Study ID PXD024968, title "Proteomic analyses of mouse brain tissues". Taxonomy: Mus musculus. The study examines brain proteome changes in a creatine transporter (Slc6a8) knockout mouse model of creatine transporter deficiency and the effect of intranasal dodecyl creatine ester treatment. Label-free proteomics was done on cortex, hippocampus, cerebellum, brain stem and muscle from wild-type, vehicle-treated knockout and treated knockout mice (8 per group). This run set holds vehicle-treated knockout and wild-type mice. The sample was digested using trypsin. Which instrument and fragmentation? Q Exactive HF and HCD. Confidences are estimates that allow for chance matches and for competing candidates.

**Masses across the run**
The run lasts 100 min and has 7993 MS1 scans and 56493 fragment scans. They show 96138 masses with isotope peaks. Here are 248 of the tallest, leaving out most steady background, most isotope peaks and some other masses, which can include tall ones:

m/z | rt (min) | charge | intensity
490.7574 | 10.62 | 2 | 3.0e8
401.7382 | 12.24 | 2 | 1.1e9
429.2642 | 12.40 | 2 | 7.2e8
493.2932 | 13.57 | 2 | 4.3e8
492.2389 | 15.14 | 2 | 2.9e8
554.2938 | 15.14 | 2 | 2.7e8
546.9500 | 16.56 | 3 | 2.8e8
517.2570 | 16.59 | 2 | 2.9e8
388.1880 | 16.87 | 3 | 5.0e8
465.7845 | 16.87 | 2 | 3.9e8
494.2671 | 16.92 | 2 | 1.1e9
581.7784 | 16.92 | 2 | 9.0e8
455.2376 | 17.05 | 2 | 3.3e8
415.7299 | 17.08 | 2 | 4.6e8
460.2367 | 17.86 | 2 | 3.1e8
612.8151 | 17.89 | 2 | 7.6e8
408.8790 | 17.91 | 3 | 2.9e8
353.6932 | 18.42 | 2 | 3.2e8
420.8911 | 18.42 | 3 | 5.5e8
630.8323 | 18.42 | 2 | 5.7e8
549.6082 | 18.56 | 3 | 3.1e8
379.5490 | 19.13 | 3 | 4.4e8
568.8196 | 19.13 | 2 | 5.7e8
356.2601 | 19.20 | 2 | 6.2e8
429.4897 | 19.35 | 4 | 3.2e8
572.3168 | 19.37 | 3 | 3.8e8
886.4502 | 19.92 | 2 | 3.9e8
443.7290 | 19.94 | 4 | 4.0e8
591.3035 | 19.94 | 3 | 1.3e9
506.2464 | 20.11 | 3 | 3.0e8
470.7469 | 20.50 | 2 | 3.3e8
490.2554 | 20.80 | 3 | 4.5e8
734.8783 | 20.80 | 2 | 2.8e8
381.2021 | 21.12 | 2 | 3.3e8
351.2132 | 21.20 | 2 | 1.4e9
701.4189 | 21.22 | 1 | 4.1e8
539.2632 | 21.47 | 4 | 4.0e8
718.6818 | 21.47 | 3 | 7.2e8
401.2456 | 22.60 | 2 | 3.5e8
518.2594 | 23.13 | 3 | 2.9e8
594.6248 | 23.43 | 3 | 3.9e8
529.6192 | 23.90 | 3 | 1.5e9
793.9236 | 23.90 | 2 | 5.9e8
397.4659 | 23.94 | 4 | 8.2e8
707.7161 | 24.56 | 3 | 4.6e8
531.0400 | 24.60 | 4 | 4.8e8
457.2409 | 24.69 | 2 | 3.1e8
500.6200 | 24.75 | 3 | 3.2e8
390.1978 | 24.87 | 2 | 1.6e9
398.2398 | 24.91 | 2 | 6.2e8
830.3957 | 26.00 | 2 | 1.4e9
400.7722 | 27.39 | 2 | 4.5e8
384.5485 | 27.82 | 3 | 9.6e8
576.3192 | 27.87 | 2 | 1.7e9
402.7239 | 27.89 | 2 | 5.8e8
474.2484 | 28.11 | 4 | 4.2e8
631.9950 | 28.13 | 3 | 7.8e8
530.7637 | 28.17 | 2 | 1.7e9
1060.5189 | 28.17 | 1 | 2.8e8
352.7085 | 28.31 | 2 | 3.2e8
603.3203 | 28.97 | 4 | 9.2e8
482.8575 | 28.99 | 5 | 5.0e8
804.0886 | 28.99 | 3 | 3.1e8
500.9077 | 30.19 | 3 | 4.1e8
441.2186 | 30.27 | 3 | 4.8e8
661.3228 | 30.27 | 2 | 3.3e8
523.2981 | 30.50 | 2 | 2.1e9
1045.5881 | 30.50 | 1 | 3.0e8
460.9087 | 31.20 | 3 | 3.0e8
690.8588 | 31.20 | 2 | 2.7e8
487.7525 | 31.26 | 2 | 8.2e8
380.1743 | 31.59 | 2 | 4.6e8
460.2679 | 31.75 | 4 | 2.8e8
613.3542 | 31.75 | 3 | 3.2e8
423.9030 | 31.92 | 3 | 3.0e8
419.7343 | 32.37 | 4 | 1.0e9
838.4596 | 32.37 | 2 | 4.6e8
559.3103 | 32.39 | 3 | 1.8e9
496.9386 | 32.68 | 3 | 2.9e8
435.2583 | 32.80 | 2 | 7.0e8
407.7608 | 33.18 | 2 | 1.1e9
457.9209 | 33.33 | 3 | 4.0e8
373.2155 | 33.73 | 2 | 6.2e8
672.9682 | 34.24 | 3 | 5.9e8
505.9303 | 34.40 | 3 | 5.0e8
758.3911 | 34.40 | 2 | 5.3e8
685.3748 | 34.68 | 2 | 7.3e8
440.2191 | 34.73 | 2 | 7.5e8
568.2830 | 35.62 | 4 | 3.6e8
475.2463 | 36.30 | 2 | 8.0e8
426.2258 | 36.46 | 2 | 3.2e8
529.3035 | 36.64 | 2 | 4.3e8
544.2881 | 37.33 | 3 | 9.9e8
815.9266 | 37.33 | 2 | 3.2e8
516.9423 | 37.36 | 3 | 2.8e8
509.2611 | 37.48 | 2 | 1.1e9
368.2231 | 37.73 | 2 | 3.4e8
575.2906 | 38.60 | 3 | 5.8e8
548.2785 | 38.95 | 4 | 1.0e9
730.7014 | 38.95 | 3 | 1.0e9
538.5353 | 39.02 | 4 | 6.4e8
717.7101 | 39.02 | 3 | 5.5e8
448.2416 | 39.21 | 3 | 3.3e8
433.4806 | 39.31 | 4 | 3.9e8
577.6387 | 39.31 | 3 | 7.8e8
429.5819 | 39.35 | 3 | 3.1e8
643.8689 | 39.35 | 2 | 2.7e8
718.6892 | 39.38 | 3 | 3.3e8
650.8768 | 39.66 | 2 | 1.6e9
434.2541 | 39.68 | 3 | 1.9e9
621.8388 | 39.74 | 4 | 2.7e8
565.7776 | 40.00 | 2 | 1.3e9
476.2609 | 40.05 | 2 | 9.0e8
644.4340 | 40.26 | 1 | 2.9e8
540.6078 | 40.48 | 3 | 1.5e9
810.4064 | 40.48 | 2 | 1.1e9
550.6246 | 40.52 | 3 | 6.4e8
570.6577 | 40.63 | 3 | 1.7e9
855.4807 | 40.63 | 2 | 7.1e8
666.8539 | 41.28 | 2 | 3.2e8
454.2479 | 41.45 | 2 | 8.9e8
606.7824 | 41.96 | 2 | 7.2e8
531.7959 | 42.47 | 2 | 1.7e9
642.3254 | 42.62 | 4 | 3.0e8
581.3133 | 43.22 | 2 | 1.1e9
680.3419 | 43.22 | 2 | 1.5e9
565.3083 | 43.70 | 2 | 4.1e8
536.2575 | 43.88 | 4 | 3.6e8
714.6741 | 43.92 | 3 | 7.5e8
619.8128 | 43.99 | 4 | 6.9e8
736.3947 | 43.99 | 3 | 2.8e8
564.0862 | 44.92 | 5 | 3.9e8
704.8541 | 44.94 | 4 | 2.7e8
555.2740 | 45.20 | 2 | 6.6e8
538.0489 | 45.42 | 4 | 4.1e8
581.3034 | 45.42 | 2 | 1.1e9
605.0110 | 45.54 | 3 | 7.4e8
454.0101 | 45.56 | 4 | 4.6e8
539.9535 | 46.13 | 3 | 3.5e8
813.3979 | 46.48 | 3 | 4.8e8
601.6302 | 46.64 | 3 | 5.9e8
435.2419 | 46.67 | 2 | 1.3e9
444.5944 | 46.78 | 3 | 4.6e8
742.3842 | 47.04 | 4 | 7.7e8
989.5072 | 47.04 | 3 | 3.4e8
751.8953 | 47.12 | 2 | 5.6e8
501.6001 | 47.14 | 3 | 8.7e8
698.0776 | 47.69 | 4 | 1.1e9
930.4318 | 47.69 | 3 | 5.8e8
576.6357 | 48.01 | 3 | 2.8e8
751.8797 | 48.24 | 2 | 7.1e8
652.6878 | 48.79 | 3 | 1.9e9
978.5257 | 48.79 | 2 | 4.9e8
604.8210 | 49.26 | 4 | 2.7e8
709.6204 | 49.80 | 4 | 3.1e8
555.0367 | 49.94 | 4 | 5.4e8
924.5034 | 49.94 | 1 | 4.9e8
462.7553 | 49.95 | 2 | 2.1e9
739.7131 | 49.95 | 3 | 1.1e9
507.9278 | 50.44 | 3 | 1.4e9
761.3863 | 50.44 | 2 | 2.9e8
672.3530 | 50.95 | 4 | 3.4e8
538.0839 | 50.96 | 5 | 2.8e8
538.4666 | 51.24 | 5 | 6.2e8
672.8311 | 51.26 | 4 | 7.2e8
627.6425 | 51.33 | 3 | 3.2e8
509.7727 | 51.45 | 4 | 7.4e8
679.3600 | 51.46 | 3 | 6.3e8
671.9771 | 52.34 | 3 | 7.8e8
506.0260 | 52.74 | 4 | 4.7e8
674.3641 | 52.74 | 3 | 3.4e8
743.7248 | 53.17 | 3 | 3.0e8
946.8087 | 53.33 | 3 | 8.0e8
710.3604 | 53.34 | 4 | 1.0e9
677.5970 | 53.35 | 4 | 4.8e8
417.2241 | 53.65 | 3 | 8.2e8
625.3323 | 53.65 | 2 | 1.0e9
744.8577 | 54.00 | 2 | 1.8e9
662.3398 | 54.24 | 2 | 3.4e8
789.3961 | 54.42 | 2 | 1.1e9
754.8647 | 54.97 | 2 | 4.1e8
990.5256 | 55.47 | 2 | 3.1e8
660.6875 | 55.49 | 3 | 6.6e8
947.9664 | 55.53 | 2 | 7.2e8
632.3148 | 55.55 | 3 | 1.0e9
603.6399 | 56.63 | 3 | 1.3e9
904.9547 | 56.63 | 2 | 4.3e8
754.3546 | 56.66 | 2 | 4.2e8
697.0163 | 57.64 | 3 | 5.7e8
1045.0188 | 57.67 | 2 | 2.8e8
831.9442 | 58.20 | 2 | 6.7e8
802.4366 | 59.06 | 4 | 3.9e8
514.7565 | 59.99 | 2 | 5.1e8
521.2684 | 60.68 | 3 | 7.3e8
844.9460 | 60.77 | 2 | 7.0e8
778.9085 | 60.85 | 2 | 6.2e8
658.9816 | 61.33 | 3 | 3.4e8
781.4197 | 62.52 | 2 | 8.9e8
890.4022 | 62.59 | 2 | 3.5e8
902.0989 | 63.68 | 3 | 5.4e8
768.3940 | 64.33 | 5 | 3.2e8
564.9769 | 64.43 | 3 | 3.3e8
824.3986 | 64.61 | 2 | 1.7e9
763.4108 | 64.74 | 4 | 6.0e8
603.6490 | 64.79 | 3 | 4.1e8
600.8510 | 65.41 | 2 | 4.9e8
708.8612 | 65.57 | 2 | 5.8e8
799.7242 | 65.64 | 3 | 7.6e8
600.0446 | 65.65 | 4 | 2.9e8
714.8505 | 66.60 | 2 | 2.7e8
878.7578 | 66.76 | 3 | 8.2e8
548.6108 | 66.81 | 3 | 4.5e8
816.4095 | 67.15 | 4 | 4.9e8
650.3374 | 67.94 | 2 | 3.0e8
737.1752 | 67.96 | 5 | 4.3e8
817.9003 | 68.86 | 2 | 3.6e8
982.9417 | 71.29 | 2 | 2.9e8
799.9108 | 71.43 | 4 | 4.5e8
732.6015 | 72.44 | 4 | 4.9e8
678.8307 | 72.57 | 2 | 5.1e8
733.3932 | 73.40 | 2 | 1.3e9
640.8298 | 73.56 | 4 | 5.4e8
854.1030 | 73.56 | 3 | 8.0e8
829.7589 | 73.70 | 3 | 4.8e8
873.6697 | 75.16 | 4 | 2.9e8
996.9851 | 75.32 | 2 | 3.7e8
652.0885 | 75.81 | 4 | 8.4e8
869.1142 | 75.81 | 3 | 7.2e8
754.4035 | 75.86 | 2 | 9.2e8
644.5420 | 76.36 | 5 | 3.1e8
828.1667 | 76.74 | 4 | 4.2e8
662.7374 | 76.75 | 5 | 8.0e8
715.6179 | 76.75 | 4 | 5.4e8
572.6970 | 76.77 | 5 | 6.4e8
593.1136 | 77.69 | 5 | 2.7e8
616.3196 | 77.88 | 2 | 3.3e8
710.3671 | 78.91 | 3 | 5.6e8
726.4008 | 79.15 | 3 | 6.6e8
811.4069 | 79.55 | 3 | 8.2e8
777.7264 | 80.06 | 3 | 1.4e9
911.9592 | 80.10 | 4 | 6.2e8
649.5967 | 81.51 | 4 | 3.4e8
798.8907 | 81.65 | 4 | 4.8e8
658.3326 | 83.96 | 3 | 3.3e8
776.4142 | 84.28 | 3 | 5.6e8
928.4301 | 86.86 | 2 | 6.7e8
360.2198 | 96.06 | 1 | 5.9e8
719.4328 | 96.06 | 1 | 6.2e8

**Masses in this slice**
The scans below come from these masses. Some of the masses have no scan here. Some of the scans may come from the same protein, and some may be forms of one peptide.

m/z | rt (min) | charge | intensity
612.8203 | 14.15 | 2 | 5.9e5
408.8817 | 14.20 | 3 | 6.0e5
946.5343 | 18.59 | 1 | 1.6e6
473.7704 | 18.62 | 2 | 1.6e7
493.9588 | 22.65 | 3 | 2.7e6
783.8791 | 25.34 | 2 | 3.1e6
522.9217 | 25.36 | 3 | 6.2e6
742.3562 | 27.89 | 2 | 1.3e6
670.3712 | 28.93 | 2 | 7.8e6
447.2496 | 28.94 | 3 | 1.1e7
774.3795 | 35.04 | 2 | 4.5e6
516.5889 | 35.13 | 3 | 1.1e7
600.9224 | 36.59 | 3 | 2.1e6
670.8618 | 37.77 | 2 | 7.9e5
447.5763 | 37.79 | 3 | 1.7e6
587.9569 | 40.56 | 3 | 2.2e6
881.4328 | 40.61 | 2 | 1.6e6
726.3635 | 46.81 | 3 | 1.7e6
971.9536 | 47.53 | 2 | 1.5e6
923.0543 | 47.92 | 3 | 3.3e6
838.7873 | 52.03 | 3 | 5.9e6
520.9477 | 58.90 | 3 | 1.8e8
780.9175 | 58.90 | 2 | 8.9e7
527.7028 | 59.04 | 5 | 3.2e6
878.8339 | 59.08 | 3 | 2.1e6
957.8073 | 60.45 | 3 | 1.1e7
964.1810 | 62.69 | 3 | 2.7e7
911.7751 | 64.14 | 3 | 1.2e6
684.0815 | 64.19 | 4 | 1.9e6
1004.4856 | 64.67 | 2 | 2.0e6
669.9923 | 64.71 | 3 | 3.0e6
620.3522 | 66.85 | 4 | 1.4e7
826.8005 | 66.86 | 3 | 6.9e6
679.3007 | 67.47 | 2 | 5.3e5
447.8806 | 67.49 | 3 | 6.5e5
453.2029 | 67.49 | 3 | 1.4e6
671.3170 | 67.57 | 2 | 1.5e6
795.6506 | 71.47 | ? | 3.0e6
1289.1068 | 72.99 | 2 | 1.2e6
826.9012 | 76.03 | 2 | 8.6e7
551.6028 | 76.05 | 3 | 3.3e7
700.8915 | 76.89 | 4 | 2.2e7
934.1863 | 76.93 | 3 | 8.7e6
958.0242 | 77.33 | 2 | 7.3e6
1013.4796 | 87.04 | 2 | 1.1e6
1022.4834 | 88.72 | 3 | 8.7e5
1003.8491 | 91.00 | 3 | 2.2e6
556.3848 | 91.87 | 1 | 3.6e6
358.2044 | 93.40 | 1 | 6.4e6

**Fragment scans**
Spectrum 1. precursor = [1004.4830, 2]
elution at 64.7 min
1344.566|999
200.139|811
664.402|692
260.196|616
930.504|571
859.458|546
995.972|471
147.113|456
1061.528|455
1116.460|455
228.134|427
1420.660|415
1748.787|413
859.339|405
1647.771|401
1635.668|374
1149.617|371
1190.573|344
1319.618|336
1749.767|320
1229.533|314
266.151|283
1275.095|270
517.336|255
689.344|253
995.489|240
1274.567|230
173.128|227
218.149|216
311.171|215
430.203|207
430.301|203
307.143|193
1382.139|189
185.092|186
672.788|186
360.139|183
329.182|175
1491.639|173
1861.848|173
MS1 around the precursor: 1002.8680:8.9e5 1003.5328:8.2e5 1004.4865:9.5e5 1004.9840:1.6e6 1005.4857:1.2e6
Annotation:
y1	147.11
y2	260.20
b4	430.20
y4	430.30
y5	517.34
y6	664.40
b13(2+)	672.79
b8	859.34
precursor-H2O(2+)	995.49
precursor-NH3(2+)	995.97
b11	1116.46
y11	1149.62
b12	1229.53
b13	1344.57
b14	1491.64
b16	1635.67
b17	1748.79
b18	1861.85
Candidate peptides:
- RSGEGQEDAGELDFSGLLK, probability 0.99
From: Myosin-binding protein C, slow-type (Mybpc1, A0A571BEN1)

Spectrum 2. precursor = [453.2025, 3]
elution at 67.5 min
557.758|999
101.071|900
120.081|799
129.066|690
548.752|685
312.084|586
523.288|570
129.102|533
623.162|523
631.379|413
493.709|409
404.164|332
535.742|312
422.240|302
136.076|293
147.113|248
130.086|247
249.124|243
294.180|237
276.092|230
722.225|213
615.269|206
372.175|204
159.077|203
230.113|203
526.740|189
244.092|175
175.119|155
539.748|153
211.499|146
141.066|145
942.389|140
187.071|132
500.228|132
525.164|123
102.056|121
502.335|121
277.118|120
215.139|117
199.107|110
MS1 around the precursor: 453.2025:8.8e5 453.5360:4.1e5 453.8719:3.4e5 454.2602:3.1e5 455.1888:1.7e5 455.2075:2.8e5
Annotation:
a2	101.07
imm E	102.06
imm F	120.08
b2	129.07
y1-H2O	129.10
y1-NH3	130.09
int TG-H2O	141.07
y1	147.11
int TG	159.08
int AD	187.07
int IT	215.14
int TGA	230.11
b3	244.09
y2	294.18
y10(3+)	372.18
y4	422.24
y9-H2O(2+)	500.23
y5	523.29
y10-H2O(2+)	548.75
y10(2+)	557.76
y11(2+)	615.27
b6	623.16
b7	722.23
Candidate peptides:
- GADPEDVITGAFK, carrying a calcium ion in place of two protons (+37.947 Da) at an undetermined site, probability 0.90
From: Myosin regulatory light chain 11 (Myl11, P97457)

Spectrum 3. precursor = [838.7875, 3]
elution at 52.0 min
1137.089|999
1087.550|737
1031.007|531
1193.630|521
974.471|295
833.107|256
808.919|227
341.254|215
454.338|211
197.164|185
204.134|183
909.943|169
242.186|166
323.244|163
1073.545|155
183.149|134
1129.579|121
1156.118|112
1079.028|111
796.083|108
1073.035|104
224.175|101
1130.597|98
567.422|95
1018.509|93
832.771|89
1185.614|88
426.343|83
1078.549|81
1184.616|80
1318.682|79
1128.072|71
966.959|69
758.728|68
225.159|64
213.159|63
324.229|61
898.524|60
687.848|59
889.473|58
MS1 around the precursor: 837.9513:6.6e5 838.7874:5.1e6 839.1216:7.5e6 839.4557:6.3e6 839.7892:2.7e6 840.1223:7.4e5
Annotation:
b2-H2O	224.18
b2-NH3	225.16
b2	242.19
precursor-H2O(3+)	832.77
precursor-NH3(3+)	833.11
y8	889.47
y9	1018.51
y20-H2O(2+)	1128.07
y10-H2O	1129.58
y20(2+)	1137.09
Candidate peptides:
- LKSLEAEILQLQ[+0.9840]EELASSERAR, probability 0.30
- LKSLEAEILQ[+0.9840]LQEELASSERAR, probability 0.25
- something else, probability 0.45
From: Myosin-10 (Myh10, Q61879), if the peptide is right

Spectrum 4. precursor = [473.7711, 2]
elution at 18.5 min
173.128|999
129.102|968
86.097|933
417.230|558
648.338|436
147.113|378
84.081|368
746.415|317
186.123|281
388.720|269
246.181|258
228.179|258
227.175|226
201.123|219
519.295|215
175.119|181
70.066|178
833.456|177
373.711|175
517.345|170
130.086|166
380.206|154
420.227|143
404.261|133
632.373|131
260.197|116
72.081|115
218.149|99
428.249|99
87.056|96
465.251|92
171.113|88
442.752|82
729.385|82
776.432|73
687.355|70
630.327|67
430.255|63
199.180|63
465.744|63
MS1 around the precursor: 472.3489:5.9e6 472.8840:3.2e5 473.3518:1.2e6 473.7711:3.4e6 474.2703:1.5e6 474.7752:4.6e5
Annotation:
imm V	72.08
imm K-NH3	84.08
imm L/I	86.10
y1-H2O	129.10
y1-NH3	130.09
y1	147.11
b2	171.11
int GK	186.12
y2	260.20
y6-NH3(2+)	380.21
y6(2+)	388.72
y7(2+)	417.23
y3	420.23
b4	428.25
y4	519.30
y5-H2O	630.33
y5	648.34
b6	687.36
y6	776.43
y7	833.46
Candidate peptides:
- LGKEVC[+57.0215]LK, probability 0.99
From: Myosin-binding protein C, slow-type (Mybpc1, A0A571BEN1)

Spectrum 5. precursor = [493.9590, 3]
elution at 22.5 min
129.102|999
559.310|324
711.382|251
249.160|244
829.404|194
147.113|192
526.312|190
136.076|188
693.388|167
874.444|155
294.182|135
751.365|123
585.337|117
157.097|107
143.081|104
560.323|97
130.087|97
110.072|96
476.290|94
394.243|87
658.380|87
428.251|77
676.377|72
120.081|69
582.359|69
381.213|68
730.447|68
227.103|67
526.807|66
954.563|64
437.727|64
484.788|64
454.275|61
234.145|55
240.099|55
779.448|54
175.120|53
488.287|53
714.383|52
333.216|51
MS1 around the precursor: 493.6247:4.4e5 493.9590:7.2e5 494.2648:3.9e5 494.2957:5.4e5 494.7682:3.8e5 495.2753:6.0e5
Annotation:
imm H	110.07
y1-H2O	129.10
y1-NH3	130.09
y1	147.11
y2	234.15
y3	333.22
Candidate peptides:
- RHLQRPSLASVSK via the M+1 peak, probability 0.75
- something else, probability 0.25

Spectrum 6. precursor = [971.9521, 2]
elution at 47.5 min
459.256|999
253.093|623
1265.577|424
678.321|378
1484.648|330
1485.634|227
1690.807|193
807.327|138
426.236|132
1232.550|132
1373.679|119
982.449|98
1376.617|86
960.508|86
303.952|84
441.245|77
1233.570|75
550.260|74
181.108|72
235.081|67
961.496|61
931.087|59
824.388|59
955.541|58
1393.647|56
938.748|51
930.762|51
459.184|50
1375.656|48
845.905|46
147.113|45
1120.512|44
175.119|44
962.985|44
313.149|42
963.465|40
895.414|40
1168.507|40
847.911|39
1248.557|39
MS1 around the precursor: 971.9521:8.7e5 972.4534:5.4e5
Annotation:
y1	147.11
b2-H2O	235.08
b2	253.09
int PGSA	313.15
int PSLQ	426.24
y5-H2O	441.25
y5	459.26
b5	550.26
b6	678.32
y8	824.39
y16(2+)	845.91
y9	895.41
y10	982.45
y12-NH3	1248.56
y12	1265.58
y13-NH3	1376.62
y13	1393.65
b13	1484.65
y16	1690.81
Candidate peptides:
- HDPSLQPWSASYDPGSAK, probability 0.99
From: Carbonic anhydrase 3 (Ca3, P16015)

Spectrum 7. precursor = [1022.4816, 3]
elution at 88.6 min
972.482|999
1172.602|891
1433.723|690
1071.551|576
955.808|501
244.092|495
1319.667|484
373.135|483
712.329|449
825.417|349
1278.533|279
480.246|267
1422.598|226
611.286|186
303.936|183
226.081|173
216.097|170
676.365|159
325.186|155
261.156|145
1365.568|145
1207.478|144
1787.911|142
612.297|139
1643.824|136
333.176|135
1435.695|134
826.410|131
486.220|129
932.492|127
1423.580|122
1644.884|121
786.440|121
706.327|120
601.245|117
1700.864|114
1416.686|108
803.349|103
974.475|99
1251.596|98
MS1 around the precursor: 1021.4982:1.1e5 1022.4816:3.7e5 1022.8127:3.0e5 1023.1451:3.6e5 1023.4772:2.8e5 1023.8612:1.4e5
Annotation:
a2	216.10
b2-H2O	226.08
b2	244.09
int PIN	325.19
y3	333.18
b3	373.14
y4	480.25
b4	486.22
b5	601.25
y5	611.29
y6	712.33
y7	825.42
y8	972.48
y9	1071.55
y10	1172.60
b10	1207.48
b11	1278.53
y11	1319.67
b12	1365.57
y12-NH3	1416.69
b13	1422.60
y12	1433.72
y14	1643.82
y15	1700.86
y16	1787.91
Candidate peptides:
- NEELDAM[+15.9949]MKEASGPINFTVFLTMFGEK, probability 0.55
- NEELDAMM[+15.9949]KEASGPINFTVFLTMFGEK, probability 0.45
From: Myosin regulatory light chain 11 (Myl11, P97457)

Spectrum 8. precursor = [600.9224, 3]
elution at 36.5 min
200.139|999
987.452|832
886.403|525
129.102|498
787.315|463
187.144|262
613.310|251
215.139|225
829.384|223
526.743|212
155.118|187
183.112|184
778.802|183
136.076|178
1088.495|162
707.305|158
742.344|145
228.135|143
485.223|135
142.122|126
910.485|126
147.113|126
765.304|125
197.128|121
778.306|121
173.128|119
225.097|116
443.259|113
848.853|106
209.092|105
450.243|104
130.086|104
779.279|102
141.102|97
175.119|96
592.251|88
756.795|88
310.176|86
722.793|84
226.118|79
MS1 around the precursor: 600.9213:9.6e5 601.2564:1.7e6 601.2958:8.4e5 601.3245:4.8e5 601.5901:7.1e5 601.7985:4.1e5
Annotation:
imm Y	136.08
a2	200.14
b2	228.14
y12(2+)	707.31
y13-H2O(2+)	778.31
y13-NH3(2+)	778.80
y13(2+)	787.32
Candidate peptides:
- NIC[+57.0215]YVITHGDAKDQE and a calcium ion in place of two protons (+37.947 Da), position not fixed by the fragments, probability 0.40
- something else, probability 0.60
From: Myosin regulatory light chain 11 (Myl11, P97457), if the peptide is right

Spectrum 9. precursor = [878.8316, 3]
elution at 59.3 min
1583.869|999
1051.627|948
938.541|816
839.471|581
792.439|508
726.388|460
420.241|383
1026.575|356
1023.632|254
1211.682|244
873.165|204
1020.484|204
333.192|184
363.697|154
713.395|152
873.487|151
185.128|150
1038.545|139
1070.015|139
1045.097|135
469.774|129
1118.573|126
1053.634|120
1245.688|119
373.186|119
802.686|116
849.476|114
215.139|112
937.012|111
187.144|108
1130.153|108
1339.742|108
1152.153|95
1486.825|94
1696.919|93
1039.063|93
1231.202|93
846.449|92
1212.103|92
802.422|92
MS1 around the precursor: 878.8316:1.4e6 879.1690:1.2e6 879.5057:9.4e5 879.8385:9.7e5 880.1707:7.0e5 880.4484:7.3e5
Annotation:
int LT-CO	187.14
int LT	215.14
y2	333.19
b7(2+)	363.70
int PFQ	373.19
b8(2+)	420.24
b9(2+)	469.77
b7	726.39
y13(2+)	792.44
b8	839.47
precursor-NH3(3+)	873.17
b9	938.54
a10	1023.63
y8	1026.58
b10	1051.63
y10	1211.68
y11	1339.74
y12	1486.83
y13	1583.87
Candidate peptides:
- RVGEAVNLVIPFQGKPRPELTWK, probability 0.90
From: Myosin-binding protein C, slow-type (Mybpc1, A0A571BEN1)

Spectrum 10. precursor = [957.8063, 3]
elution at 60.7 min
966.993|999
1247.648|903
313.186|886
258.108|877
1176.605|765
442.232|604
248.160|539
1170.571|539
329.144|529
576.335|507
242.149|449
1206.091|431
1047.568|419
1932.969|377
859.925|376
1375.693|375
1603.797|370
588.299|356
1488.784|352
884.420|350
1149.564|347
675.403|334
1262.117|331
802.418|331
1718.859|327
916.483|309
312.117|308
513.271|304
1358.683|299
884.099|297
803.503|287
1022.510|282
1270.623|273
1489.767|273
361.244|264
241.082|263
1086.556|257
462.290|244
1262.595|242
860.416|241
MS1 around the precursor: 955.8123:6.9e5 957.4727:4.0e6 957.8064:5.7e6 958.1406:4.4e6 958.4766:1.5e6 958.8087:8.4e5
Annotation:
y19-NH3(2+)	1086.56
y11-NH3	1358.68
y11	1375.69
y12	1488.78
Candidate peptides:
- EGGPNPENNSSLANILELC[+57.0215]RSKNMPK via the M+2 peak, probability 0.30
- EGGPNPENNSSLAN[+0.9840]ILELC[+57.0215]RSKNMPK via the M+1 peak, probability 0.20
- EGGPNPENNSSLANILELC[+57.0215]RSKN[+0.9840]MPK via the M+1 peak, probability 0.10
- something else, probability 0.40
From: Translational activator of cytochrome c oxidase 1 (Taco1, Q8K0Z7), if the peptide is right

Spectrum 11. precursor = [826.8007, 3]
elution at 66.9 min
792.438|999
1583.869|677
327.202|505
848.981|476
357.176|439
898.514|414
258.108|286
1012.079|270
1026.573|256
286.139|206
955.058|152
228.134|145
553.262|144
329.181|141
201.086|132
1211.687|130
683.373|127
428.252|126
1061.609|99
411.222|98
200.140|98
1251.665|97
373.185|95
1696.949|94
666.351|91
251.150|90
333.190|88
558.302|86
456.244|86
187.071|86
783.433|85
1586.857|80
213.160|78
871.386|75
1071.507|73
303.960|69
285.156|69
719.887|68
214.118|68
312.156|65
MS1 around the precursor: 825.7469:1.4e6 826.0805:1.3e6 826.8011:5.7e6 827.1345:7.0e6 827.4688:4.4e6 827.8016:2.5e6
Compared with scan 9, the neutral mass is about 156.09 Da lighter. The peaks in common include scan 9's y2, y8, y10, y13 and y13(2+). Shifted by that mass: scan 9's b8 to 683.37 (b7 here).
Annotation:
int GE	187.07
int NL-CO	200.14
int EA	201.09
int LV	213.16
int VN	214.12
int NL	228.13
int GEA	258.11
int AVN	285.16
b3	286.14
int VNL	327.20
a4	329.18
y2	333.19
b4	357.18
int PFQ	373.19
a5	428.25
b5	456.24
b6-NH3	553.26
int PFQGK	558.30
b7-NH3	666.35
b7	683.37
y13-H2O(2+)	783.43
y13(2+)	792.44
y14(2+)	848.98
y15(2+)	898.51
y16(2+)	955.06
y17(2+)	1012.08
y8	1026.57
y18(2+)	1061.61
y10	1211.69
y13	1583.87
y14	1696.95
Candidate peptides:
- VGEAVNLVIPFQGKPRPELTWK, probability 0.90
From: Myosin-binding protein C, slow-type (Mybpc1, A0A571BEN1)

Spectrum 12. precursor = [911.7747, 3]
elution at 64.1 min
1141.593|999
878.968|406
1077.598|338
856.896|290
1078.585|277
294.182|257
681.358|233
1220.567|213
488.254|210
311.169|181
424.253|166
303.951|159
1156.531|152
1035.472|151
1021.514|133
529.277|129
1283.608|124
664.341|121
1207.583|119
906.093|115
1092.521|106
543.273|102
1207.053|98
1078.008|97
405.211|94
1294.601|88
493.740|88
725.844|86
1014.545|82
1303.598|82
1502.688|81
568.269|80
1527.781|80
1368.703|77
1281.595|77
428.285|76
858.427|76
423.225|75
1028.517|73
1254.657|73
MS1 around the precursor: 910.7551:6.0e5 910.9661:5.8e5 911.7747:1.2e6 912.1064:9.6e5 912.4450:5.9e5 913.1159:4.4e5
Annotation:
y2	294.18
y3-H2O	405.21
y3	423.23
b10(2+)	493.74
b11(2+)	543.27
b14(2+)	725.84
b16(2+)	856.90
precursor-NH3(3+)	906.09
y8	1021.51
b19(2+)	1035.47
b22(2+)	1220.57
y10	1283.61
Candidate peptides:
- RRAGAEGSSNVFSMFDQTQIQEFK, probability 0.90
From: Myosin regulatory light chain 11 (Myl11, P97457)
Looks chimeric with: AGEPVNIPADVTGLPM[+15.9949]PK (2+), giving y4 488.25, b6 568.27, b7 681.36, y11 1141.59

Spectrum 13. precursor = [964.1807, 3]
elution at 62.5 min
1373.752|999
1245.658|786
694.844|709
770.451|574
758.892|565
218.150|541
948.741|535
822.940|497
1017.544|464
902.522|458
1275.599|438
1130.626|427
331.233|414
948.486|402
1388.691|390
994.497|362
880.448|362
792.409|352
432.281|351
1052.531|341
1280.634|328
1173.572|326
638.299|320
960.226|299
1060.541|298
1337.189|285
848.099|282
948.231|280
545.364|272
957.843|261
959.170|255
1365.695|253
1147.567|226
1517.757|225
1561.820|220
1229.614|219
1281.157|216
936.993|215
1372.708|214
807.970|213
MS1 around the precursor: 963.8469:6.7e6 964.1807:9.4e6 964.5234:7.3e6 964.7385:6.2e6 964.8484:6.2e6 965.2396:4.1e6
Annotation:
y2	218.15
y3	331.23
y4	432.28
y5	545.36
b13(2+)	694.84
b22(2+)	1173.57
b24(2+)	1280.63
b25(2+)	1337.19
b26(2+)	1372.71
b13	1388.69
Candidate peptides:
- KLGESC[+57.0215]IFAPAN[+0.9840]VTSEKEIQAALTLAK, probability 0.40
- something else, probability 0.60
From: 3-hydroxyacyl-CoA dehydrogenase type-2 (Hsd17b10, O08756), if the peptide is right

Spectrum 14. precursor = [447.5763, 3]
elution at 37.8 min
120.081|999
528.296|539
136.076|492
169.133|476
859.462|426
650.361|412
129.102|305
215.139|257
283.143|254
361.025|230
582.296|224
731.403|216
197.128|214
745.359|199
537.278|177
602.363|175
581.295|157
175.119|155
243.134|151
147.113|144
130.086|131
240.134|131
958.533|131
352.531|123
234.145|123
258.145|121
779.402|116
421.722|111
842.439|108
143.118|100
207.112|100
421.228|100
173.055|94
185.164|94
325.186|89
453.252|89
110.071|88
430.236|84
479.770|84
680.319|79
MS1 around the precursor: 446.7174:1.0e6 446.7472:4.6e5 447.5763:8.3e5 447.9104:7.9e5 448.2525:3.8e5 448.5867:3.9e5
Annotation:
y1-H2O	129.10
y1-NH3	130.09
y1	147.11
b2	173.06
a3	258.15
int PVQ	325.19
y9(3+)	352.53
y7-H2O(2+)	421.23
y7-NH3(2+)	421.72
y7(2+)	430.24
y8(2+)	479.77
y9(2+)	528.30
y5	602.36
y6	731.40
y7-NH3	842.44
y7	859.46
y8	958.53
Candidate peptides:
- N[+0.9840]GLPVQEGERLK, probability 0.95
From: Myosin-binding protein C, slow-type (Mybpc1, A0A571BEN1)

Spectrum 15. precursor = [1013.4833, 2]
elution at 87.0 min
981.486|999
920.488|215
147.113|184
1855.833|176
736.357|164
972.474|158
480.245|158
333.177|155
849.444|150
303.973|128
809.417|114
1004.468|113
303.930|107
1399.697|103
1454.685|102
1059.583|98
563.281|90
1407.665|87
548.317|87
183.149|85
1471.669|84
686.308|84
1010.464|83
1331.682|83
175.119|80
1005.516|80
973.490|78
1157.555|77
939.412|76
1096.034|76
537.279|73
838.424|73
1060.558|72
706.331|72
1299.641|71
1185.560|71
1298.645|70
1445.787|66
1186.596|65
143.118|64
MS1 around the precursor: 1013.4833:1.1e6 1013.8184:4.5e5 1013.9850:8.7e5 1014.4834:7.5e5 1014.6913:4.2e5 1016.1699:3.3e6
Annotation: -
Candidate peptides: not identified

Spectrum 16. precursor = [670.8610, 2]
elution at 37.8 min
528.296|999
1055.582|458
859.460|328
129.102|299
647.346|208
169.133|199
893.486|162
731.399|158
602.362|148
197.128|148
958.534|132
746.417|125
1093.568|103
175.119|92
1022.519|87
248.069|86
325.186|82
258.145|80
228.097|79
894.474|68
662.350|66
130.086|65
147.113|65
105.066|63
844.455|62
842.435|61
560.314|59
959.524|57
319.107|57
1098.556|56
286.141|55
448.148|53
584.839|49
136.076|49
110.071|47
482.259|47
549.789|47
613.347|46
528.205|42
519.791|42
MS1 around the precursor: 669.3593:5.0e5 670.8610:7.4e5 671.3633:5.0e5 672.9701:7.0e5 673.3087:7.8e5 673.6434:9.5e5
The same neutral mass as scan 14, in a different charge state and at about the same time. Recurring here: scan 14's y1, y5, y6, y7, y8 and y9(2+).
Annotation:
y1-H2O	129.10
y1-NH3	130.09
y1	147.11
int PV-CO	169.13
int PV	197.13
a3	258.15
b3	286.14
int PVQ	325.19
b5	482.26
y9-NH3(2+)	519.79
y9(2+)	528.30
y10(2+)	584.84
y5	602.36
y11(2+)	613.35
precursor-NH3(2+)	662.35
y6	731.40
y7-NH3	842.44
y7	859.46
y8	958.53
y9	1055.58
Candidate peptides:
- N[+0.9840]GLPVQEGERLK, probability 0.99
From: Myosin-binding protein C, slow-type (Mybpc1, A0A571BEN1)

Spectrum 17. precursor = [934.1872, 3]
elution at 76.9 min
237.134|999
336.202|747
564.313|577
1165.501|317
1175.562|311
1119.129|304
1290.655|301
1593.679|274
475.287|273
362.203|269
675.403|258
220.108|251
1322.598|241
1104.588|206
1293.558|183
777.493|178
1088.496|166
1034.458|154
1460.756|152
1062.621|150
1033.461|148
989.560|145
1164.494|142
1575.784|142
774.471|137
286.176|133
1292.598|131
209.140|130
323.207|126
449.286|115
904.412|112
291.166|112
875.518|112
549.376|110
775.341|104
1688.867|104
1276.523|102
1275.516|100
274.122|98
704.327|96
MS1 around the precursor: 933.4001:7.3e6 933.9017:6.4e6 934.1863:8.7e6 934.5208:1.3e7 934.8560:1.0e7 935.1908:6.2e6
Annotation:
a2	209.14
b2	237.13
y3	291.17
int PPK	323.21
b3	336.20
y4	362.20
b4	449.29
y5	475.29
int PPKII	549.38
b5	564.31
y7	675.40
y8	774.47
y9	875.52
y10	989.56
y11	1104.59
y22(2+)	1119.13
y13	1290.66
y15	1460.76
y16	1575.78
y17	1688.87
Candidate peptides:
- VHVIDPPKIILDGLDADNTVTVIAGSK, probability 0.99
From: Myosin-binding protein C, slow-type (Mybpc1, A0A571BEN1)

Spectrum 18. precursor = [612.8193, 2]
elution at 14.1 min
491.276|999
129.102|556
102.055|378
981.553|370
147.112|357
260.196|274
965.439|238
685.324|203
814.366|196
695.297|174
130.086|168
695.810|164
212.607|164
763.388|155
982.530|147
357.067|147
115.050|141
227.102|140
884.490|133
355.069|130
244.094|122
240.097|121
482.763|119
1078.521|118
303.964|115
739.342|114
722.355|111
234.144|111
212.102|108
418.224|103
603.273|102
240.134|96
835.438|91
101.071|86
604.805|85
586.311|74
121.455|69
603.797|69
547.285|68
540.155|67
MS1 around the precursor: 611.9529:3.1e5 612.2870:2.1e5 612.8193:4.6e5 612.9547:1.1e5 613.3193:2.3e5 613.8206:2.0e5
Annotation:
imm Q	101.07
imm E	102.06
b2	115.05
y1-H2O	129.10
y1-NH3	130.09
y1	147.11
int PN	212.10
int EP	227.10
b3	244.09
y2	260.20
y8-NH3(2+)	482.76
y8(2+)	491.28
y9-NH3(2+)	547.29
int PNQRPE	722.36
b7	739.34
y7	884.49
b9	965.44
y8	981.55
b10	1078.52
Candidate peptides:
- GGEPNQRPELK, probability 0.99
From: Dystroglycan 1 (Dag1, Q62165)

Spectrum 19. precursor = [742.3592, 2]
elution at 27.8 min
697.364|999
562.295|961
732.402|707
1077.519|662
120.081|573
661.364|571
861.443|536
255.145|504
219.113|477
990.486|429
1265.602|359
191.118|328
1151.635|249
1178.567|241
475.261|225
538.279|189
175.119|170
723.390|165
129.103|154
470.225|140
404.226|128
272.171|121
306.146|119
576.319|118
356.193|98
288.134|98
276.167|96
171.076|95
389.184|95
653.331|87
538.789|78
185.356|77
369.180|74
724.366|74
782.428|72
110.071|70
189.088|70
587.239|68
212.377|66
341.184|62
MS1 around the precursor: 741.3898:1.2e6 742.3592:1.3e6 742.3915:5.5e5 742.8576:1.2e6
Annotation:
imm F	120.08
int ST-H2O	171.08
y1	175.12
int ST	189.09
a2	191.12
b2	219.11
y2	276.17
b3-H2O	288.13
b3	306.15
b4-H2O	389.18
y3	404.23
y4	475.26
y5	562.30
y6	661.36
y7	732.40
y8	861.44
y9	990.49
y10	1077.52
y11	1178.57
y12	1265.60
Candidate peptides:
- FASTSEEAVSAQTR, probability 0.90
From: CAP-Gly domain-containing linker protein 1 (Clip1, Q922J3)

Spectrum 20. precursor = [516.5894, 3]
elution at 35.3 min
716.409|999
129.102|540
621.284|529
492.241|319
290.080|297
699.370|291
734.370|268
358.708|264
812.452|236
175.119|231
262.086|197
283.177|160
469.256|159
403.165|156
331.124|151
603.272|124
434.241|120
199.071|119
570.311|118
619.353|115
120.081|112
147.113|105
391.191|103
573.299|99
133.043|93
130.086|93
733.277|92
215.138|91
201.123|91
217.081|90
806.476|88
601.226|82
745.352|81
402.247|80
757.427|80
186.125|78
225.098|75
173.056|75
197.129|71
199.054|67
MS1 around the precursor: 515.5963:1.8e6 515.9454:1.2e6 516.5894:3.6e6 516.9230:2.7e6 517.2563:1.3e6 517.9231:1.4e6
Annotation:
y1-H2O	129.10
y1-NH3	130.09
a1	133.04
y1	147.11
int GK	186.13
int VP	197.13
int SE-H2O	199.07
int IS	201.12
int SE	217.08
a2	262.09
int PGK	283.18
b2	290.08
int SEN	331.12
y6(2+)	358.71
b3	403.17
y3	434.24
int PGKW	469.26
y10(2+)	573.30
b5-H2O	601.23
y5	619.35
y6	716.41
b6	733.28
Candidate peptides:
- C[+57.0215]EISENVPGKWTK, probability 0.99
From: Myosin-binding protein C, slow-type (Mybpc1, A0A571BEN1)

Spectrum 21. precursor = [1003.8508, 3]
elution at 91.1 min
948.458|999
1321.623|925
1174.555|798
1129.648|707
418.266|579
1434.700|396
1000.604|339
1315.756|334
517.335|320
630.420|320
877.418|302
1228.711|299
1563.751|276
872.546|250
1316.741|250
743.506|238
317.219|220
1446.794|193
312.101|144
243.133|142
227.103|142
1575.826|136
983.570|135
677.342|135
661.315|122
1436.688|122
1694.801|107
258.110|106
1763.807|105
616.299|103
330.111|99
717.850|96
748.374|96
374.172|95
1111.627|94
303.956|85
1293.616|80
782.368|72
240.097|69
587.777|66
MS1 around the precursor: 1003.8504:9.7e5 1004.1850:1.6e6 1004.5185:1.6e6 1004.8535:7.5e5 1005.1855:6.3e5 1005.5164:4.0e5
Annotation:
int PE	227.10
int EQ-H2O	240.10
int IE	243.13
int EQ	258.11
y3	317.22
int PEF	374.17
y4	418.27
y5	517.34
b11(2+)	587.78
int PEFIE	616.30
y6	630.42
b12(2+)	661.32
b6	677.34
y7	743.51
b7	748.37
y8	872.55
b8	877.42
b9	948.46
y9-NH3	983.57
y9	1000.60
y10-H2O	1111.63
y10	1129.65
b11	1174.56
y11	1228.71
y12	1315.76
b12	1321.62
b13	1434.70
y13	1446.79
b14	1563.75
y14	1575.83
b15	1694.80
b16-H2O	1763.81
Candidate peptides:
- [-17.0265]-QFAPIHAEAPEFIEMSVEQEILVTGIK, probability 0.99
From: ATP synthase F(1) complex catalytic subunit beta, mitochondrial (Atp5f1b, P56480)

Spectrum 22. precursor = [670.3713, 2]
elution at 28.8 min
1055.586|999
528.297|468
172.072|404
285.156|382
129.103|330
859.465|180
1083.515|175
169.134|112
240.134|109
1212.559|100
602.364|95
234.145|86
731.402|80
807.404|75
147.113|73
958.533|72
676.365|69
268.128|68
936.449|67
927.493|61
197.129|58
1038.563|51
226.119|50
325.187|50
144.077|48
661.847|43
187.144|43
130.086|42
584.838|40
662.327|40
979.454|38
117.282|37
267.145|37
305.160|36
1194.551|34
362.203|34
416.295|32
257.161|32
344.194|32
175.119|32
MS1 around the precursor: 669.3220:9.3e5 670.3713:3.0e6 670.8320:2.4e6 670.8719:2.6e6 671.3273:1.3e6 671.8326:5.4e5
Compared with scan 14, this peptide measures about 0.98 Da lighter. Shared peaks include that scan's y1, y5, y6, y7, y8 and y9(2+). Moved by the same mass: that scan's b2 to 172.07.
Annotation:
y1-H2O	129.10
y1-NH3	130.09
a2	144.08
y1	147.11
int PV-CO	169.13
b2	172.07
int PV	197.13
a3	257.16
b3-H2O	267.15
b3-NH3	268.13
b3	285.16
int PVQ	325.19
y3	416.30
y9(2+)	528.30
y10(2+)	584.84
y5	602.36
y6	731.40
y7	859.47
y8	958.53
y9-NH3	1038.56
y9	1055.59
Candidate peptides:
- NGLPVQEGERLK, probability 0.99
From: Myosin-binding protein C, slow-type (Mybpc1, A0A571BEN1)
Looks chimeric with: KEFEMSNLQSK (2+), giving y2 234.15, y3 362.20, y6 676.37, y7 807.40, y8 936.45, b8 979.45, y9 1083.52, b10 1194.55, y10 1212.56

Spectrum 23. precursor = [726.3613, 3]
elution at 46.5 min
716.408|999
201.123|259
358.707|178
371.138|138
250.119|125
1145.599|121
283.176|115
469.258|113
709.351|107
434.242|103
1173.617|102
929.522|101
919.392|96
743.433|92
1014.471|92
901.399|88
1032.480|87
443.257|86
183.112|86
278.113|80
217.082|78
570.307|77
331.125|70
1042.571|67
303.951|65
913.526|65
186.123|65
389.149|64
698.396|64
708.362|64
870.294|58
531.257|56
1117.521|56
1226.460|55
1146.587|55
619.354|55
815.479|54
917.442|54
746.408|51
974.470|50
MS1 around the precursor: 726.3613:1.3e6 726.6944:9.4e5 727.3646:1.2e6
Relative to scan 20, this peptide measures about 629.32 Da heavier. The peaks in common include that scan's y3, y5, y6 and y6(2+). Moved by the same mass: that scan's b2 to 919.39 (b7 here), b3 to 1032.48 (b8 here).
Annotation:
int GK	186.12
a2	201.12
int SE	217.08
int PGK	283.18
int SEN	331.13
y6(2+)	358.71
b3-H2O	371.14
b3	389.15
y3	434.24
int PGKW	469.26
int LKC[+57.0215]E	531.26
y5	619.35
y6-H2O	698.40
y6	716.41
y7	815.48
b7-H2O	901.40
b7	919.39
y8	929.52
b8-H2O	1014.47
b8	1032.48
y10	1145.60
Candidate peptides:
- EVC[+57.0215]LKC[+57.0215]EISENVPGKWTK, probability 0.90
From: Myosin-binding protein C, slow-type (Mybpc1, A0A571BEN1)

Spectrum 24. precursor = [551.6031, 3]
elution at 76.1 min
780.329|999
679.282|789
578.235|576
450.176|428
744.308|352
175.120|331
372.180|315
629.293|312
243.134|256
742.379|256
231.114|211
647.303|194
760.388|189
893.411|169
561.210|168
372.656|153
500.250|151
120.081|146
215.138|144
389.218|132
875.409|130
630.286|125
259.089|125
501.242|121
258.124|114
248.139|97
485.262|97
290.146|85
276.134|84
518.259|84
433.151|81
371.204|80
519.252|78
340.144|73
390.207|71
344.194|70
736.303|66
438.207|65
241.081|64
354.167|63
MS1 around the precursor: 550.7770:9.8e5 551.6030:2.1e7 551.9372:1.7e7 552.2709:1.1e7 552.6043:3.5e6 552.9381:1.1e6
Annotation:
imm F	120.08
y1	175.12
int LT	215.14
int LE	243.13
a2	248.14
b2-H2O	258.12
b2	276.13
y2	290.15
y5(2+)	340.14
b3-H2O	371.20
b3	389.22
y3-NH3	433.15
y7-H2O(2+)	438.21
y3	450.18
int LEEL	485.26
b4-H2O	500.25
b4	518.26
y4-NH3	561.21
y4	578.24
b5-H2O	629.29
b5	647.30
y5	679.28
b6-H2O	742.38
b6	760.39
y6	780.33
y7-H2O	875.41
y7	893.41
Candidate peptides:
- QFLEELLTTQC[+57.0215]DR, probability 0.99
From: Myosin regulatory light chain 11 (Myl11, P97457)

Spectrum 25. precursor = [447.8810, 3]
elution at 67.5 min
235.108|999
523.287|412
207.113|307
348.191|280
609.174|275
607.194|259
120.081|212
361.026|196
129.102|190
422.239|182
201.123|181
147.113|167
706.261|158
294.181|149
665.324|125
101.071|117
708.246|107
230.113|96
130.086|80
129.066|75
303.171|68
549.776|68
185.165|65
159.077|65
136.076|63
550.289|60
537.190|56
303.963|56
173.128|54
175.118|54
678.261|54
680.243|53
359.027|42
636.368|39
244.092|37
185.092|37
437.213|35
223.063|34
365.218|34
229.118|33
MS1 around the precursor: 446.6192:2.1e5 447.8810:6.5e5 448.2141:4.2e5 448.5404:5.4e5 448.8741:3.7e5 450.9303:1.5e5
Against scan 2, the neutral mass is about 15.96 Da lighter. Shared peaks include scan 2's b2, b3, y1, y2, y4 and y5. Shifted by that mass, divided by the ion's charge: that scan's b6 to 607.19, b7 to 706.26, y10(2+) to 549.78.
Annotation:
a2	101.07
imm F	120.08
b2	129.07
y1-H2O	129.10
y1-NH3	130.09
y1	147.11
int TG	159.08
int TGA	230.11
b3	244.09
y2	294.18
y3-NH3	348.19
y3	365.22
y4	422.24
y5	523.29
y10(2+)	549.78
b6	607.19
y6	636.37
b7	706.26
Candidate peptides:
- GADPEDVITGAFK plus a sodium ion in place of a proton (+21.982 Da), site not determined, probability 0.90
From: Myosin regulatory light chain 11 (Myl11, P97457)

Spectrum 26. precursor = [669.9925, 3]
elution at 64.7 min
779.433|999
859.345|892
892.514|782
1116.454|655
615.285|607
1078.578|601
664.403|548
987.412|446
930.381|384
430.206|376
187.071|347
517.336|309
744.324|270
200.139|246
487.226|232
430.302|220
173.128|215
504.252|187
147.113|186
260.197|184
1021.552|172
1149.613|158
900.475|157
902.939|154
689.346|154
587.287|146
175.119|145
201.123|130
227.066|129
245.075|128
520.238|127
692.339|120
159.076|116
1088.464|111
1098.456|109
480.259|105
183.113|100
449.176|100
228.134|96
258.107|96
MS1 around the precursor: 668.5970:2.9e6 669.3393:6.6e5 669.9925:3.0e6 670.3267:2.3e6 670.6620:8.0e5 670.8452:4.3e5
Same neutral mass as scan 1, in a different charge state and at about the same time. Recurring here: that scan's b4, b11, y1, y2, y4, y5, y6 and y11.
Annotation:
y1	147.11
int GE-CO	159.08
int GE	187.07
int ED-H2O	227.07
int ED	245.08
int QE	258.11
y2	260.20
b4	430.21
y4	430.30
b5	487.23
y5	517.34
a6	587.29
b6	615.29
y6	664.40
b7	744.32
y7	779.43
y8	892.51
b10	987.41
y9	1021.55
y10	1078.58
a11	1088.46
b11	1116.45
y11	1149.61
Candidate peptides:
- RSGEGQEDAGELDFSGLLK, probability 0.99
From: Myosin-binding protein C, slow-type (Mybpc1, A0A571BEN1)

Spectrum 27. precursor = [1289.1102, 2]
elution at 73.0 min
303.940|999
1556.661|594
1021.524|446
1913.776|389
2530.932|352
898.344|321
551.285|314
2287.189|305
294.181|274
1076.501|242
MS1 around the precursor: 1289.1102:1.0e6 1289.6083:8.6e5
Annotation:
y2	294.18
y4	551.29
y8	1021.52
b11	1076.50
b15	1556.66
Candidate peptides:
- RAGAEGSSNVFSMFDQTQIQEFK, probability 0.60
- something else, probability 0.40
From: Myosin regulatory light chain 11 (Myl11, P97457), if the peptide is right

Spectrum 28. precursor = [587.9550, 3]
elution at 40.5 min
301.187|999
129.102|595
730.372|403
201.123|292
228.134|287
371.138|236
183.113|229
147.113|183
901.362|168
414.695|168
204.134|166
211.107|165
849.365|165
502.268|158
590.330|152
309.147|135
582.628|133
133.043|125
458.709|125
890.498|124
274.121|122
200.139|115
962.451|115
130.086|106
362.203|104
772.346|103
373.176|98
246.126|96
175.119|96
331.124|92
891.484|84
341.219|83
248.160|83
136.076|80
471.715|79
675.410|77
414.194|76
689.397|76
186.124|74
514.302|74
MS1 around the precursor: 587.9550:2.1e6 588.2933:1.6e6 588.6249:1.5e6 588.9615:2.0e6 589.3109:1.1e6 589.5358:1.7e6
Compared with scan 23, this peptide measures about 415.22 Da lighter. Shifted by that mass: that scan's y5 to 204.13 (y2 here), y6 to 301.19 (y3 here), y8 to 514.30 (y5 here), y10 to 730.37 (y7 here).
Annotation:
y1-H2O	129.10
y1-NH3	130.09
imm C(cam)	133.04
y1	147.11
y2-H2O	186.12
a2	201.12
y2	204.13
b2-H2O	211.11
y3	301.19
int SEN	331.12
b3-H2O	371.14
y5	514.30
y7	730.37
b6-H2O	772.35
Candidate peptides:
- EVC[+57.0215]LKC[+57.0215]EISENVPGK, probability 0.90
From: Myosin-binding protein C, slow-type (Mybpc1, A0A571BEN1)

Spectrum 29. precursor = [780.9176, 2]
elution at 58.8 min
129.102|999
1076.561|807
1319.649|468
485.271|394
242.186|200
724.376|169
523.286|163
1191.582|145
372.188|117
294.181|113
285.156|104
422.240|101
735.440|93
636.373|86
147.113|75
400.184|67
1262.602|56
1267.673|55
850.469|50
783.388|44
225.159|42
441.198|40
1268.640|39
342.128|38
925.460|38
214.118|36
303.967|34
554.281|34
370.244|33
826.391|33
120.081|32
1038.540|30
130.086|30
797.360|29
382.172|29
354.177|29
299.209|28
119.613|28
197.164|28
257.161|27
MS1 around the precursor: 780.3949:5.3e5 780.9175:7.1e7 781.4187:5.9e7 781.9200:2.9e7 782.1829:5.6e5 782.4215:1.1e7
Relative to scan 2, this peptide measures about 203.23 Da heavier. The peaks in common include scan 2's y1, y2, y4 and y5. Shifted by that mass: scan 2's b6 to 826.39 (b8 here), b7 to 925.46 (b9 here).
Annotation:
imm F	120.08
y1-H2O	129.10
y1-NH3	130.09
y1	147.11
b2-NH3	225.16
b2	242.19
int KGA	257.16
y2	294.18
b3	299.21
int DPE	342.13
b4	370.24
int KGAD	372.19
y4	422.24
int PEDV	441.20
b5	485.27
y5	523.29
int PEDVI	554.28
y6	636.37
y14(2+)	724.38
y7	735.44
b8	826.39
y8	850.47
b9	925.46
b10	1038.54
y10	1076.56
y11	1191.58
y13	1319.65
Candidate peptides:
- LKGADPEDVITGAFK, probability 0.99
From: Myosin regulatory light chain 11 (Myl11, P97457)

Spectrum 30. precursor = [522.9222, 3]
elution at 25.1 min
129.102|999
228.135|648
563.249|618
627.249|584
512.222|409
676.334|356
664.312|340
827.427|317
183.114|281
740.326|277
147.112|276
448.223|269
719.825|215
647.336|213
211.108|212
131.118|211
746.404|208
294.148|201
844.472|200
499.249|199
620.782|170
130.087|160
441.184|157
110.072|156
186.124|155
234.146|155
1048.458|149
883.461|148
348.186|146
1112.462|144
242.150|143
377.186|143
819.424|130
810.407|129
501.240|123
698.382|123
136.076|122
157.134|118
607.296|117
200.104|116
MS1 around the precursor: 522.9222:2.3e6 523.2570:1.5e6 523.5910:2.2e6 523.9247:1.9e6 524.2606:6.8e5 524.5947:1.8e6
Annotation:
y1-H2O	129.10
y1-NH3	130.09
y1	147.11
b2-NH3	211.11
b2	228.14
y2	294.15
y3-CH4SO	377.19
y3	441.18
y4-CH4SO	448.22
y4	512.22
y5-CH4SO	563.25
y10(2+)	620.78
y5	627.25
y6-CH4SO	676.33
b6	698.38
y6	740.33
b7-NH3	810.41
b7	827.43
y9-CH4SO	1048.46
y9	1112.46
Candidate peptides:
- LNVKNEELDAM[+15.9949]M[+15.9949]K, probability 0.99
From: Myosin regulatory light chain 11 (Myl11, P97457)

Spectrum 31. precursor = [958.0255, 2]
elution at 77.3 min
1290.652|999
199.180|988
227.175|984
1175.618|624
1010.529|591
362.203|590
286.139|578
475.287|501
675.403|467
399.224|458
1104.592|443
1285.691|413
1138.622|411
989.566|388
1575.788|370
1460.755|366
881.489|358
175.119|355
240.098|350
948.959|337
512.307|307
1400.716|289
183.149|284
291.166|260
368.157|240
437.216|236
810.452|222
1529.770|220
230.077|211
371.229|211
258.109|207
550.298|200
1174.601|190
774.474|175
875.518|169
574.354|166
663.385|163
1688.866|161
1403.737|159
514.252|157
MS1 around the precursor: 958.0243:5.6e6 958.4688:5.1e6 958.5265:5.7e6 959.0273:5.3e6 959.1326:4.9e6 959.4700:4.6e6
Relative to scan 17, this peptide measures about 885.50 Da lighter. Recurring here: scan 17's y8, y9, y10, y11, y13, y15, y16 and y17.
Annotation:
a2	199.18
b2	227.18
int DN	230.08
int LDG	286.14
y3	291.17
y4	362.20
int ILDG	399.22
y5	475.29
b5	512.31
y6	574.35
y7	675.40
y8	774.47
y9	875.52
y10	989.57
y11	1104.59
y12	1175.62
y13	1290.65
y14	1403.74
y15	1460.76
y16	1575.79
y17	1688.87
Candidate peptides:
- IILDGLDADNTVTVIAGSK, probability 0.99
From: Myosin-binding protein C, slow-type (Mybpc1, A0A571BEN1)
Looks chimeric with: EQQEDFKEAFLLFDR (2+), giving y1 175.12, b2 258.11, y3 437.22, y4 550.30, y5 663.39, y6 810.45, y7 881.49, y8 1010.53, y9 1138.62, y10 1285.69, y11 1400.72, y12 1529.77

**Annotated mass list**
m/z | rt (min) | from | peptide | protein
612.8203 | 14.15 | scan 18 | GGEPNQRPELK | Dag1
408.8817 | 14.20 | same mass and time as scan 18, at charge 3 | GGEPNQRPELK | Dag1
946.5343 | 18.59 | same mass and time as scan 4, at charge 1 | LGKEVC[+57.0215]LK | Mybpc1
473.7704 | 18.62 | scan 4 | LGKEVC[+57.0215]LK | Mybpc1
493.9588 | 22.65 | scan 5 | RHLQRPSLASVSK via the M+1 peak (uncertain) | -
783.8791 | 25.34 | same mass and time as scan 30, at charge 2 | LNVKNEELDAM[+15.9949]M[+15.9949]K | Myl11
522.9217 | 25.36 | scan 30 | LNVKNEELDAM[+15.9949]M[+15.9949]K | Myl11
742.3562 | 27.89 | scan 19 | FASTSEEAVSAQTR | Clip1
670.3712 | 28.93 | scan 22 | NGLPVQEGERLK | Mybpc1
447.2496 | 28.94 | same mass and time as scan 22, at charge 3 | NGLPVQEGERLK | Mybpc1
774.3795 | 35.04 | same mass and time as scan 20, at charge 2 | C[+57.0215]EISENVPGKWTK | Mybpc1
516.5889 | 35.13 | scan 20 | C[+57.0215]EISENVPGKWTK | Mybpc1
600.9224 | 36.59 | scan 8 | NIC[+57.0215]YVITHGDAKDQE, carrying a calcium ion in place of two protons (+37.947 Da) at an undetermined site (only a guess) | Myl11, if the peptide is right
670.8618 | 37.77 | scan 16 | N[+0.9840]GLPVQEGERLK | Mybpc1
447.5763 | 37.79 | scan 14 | N[+0.9840]GLPVQEGERLK | Mybpc1
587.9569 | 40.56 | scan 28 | EVC[+57.0215]LKC[+57.0215]EISENVPGK | Mybpc1
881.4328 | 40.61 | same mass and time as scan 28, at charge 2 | EVC[+57.0215]LKC[+57.0215]EISENVPGK | Mybpc1
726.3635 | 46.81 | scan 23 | EVC[+57.0215]LKC[+57.0215]EISENVPGKWTK | Mybpc1
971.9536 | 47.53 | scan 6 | HDPSLQPWSASYDPGSAK | Ca3
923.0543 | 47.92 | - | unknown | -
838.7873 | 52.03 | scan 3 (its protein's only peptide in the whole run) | LKSLEAEILQLQ[+0.9840]EELASSERAR (only a guess) | Myh10, if the peptide is right (rests on one peptide)
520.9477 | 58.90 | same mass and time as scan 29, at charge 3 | LKGADPEDVITGAFK | Myl11
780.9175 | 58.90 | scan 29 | LKGADPEDVITGAFK | Myl11
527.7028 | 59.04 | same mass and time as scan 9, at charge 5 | RVGEAVNLVIPFQGKPRPELTWK | Mybpc1
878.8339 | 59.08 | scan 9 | RVGEAVNLVIPFQGKPRPELTWK | Mybpc1
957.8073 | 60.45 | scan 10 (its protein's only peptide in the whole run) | EGGPNPENNSSLANILELC[+57.0215]RSKNMPK via the M+2 peak (only a guess) | Taco1, if the peptide is right (rests on one peptide)
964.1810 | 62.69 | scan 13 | KLGESC[+57.0215]IFAPAN[+0.9840]VTSEKEIQAALTLAK (only a guess) | Hsd17b10, if the peptide is right
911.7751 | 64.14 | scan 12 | RRAGAEGSSNVFSMFDQTQIQEFK | Myl11
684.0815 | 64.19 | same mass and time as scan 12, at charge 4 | RRAGAEGSSNVFSMFDQTQIQEFK | Myl11
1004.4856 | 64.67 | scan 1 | RSGEGQEDAGELDFSGLLK | Mybpc1
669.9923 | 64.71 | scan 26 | RSGEGQEDAGELDFSGLLK | Mybpc1
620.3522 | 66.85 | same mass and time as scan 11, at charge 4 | VGEAVNLVIPFQGKPRPELTWK | Mybpc1
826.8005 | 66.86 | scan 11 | VGEAVNLVIPFQGKPRPELTWK | Mybpc1
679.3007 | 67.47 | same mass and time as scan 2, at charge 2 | GADPEDVITGAFK + a calcium ion in place of two protons (+37.947 Da) (site open) | Myl11
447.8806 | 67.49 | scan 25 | GADPEDVITGAFK with a sodium ion in place of a proton (+21.982 Da) (unlocalised) | Myl11
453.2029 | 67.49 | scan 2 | GADPEDVITGAFK and a calcium ion in place of two protons (+37.947 Da), position not fixed by the fragments | Myl11
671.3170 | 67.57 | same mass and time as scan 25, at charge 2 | GADPEDVITGAFK and a sodium ion in place of a proton (+21.982 Da), position not fixed by the fragments | Myl11
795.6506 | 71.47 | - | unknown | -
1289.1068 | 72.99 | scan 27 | RAGAEGSSNVFSMFDQTQIQEFK (uncertain) | Myl11, if the peptide is right
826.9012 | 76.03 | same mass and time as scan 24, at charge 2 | QFLEELLTTQC[+57.0215]DR | Myl11
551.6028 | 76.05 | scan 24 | QFLEELLTTQC[+57.0215]DR | Myl11
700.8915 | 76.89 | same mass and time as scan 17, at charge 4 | VHVIDPPKIILDGLDADNTVTVIAGSK | Mybpc1
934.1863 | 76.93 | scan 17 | VHVIDPPKIILDGLDADNTVTVIAGSK | Mybpc1
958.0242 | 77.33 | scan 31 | IILDGLDADNTVTVIAGSK | Mybpc1
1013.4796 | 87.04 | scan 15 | unknown | -
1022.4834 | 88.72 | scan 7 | NEELDAM[+15.9949]MKEASGPINFTVFLTMFGEK (site uncertain) | Myl11
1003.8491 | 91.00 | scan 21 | [-17.0265]-QFAPIHAEAPEFIEMSVEQEILVTGIK | Atp5f1b
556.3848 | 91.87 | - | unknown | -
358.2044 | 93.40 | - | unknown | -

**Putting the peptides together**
- Scans 1, 4, 9, 11, 14, 16, 17, 20, 22, 23, 26, 28 and 31: 10 peptides of Myosin-binding protein C, slow-type (Mybpc1, A0A571BEN1). These scans cover residues 164-182, 433-465, 503-529 and 821-843 of its 1139 residues.
- Scans 2, 7, 12, 24, 25, 29 and 30: 6 peptides of Myosin regulatory light chain 11 (Myl11, P97457). These scans cover residues 8-31, 60-105 and 118-130 of its 169 residues. Scans 8 and 27 may belong here too.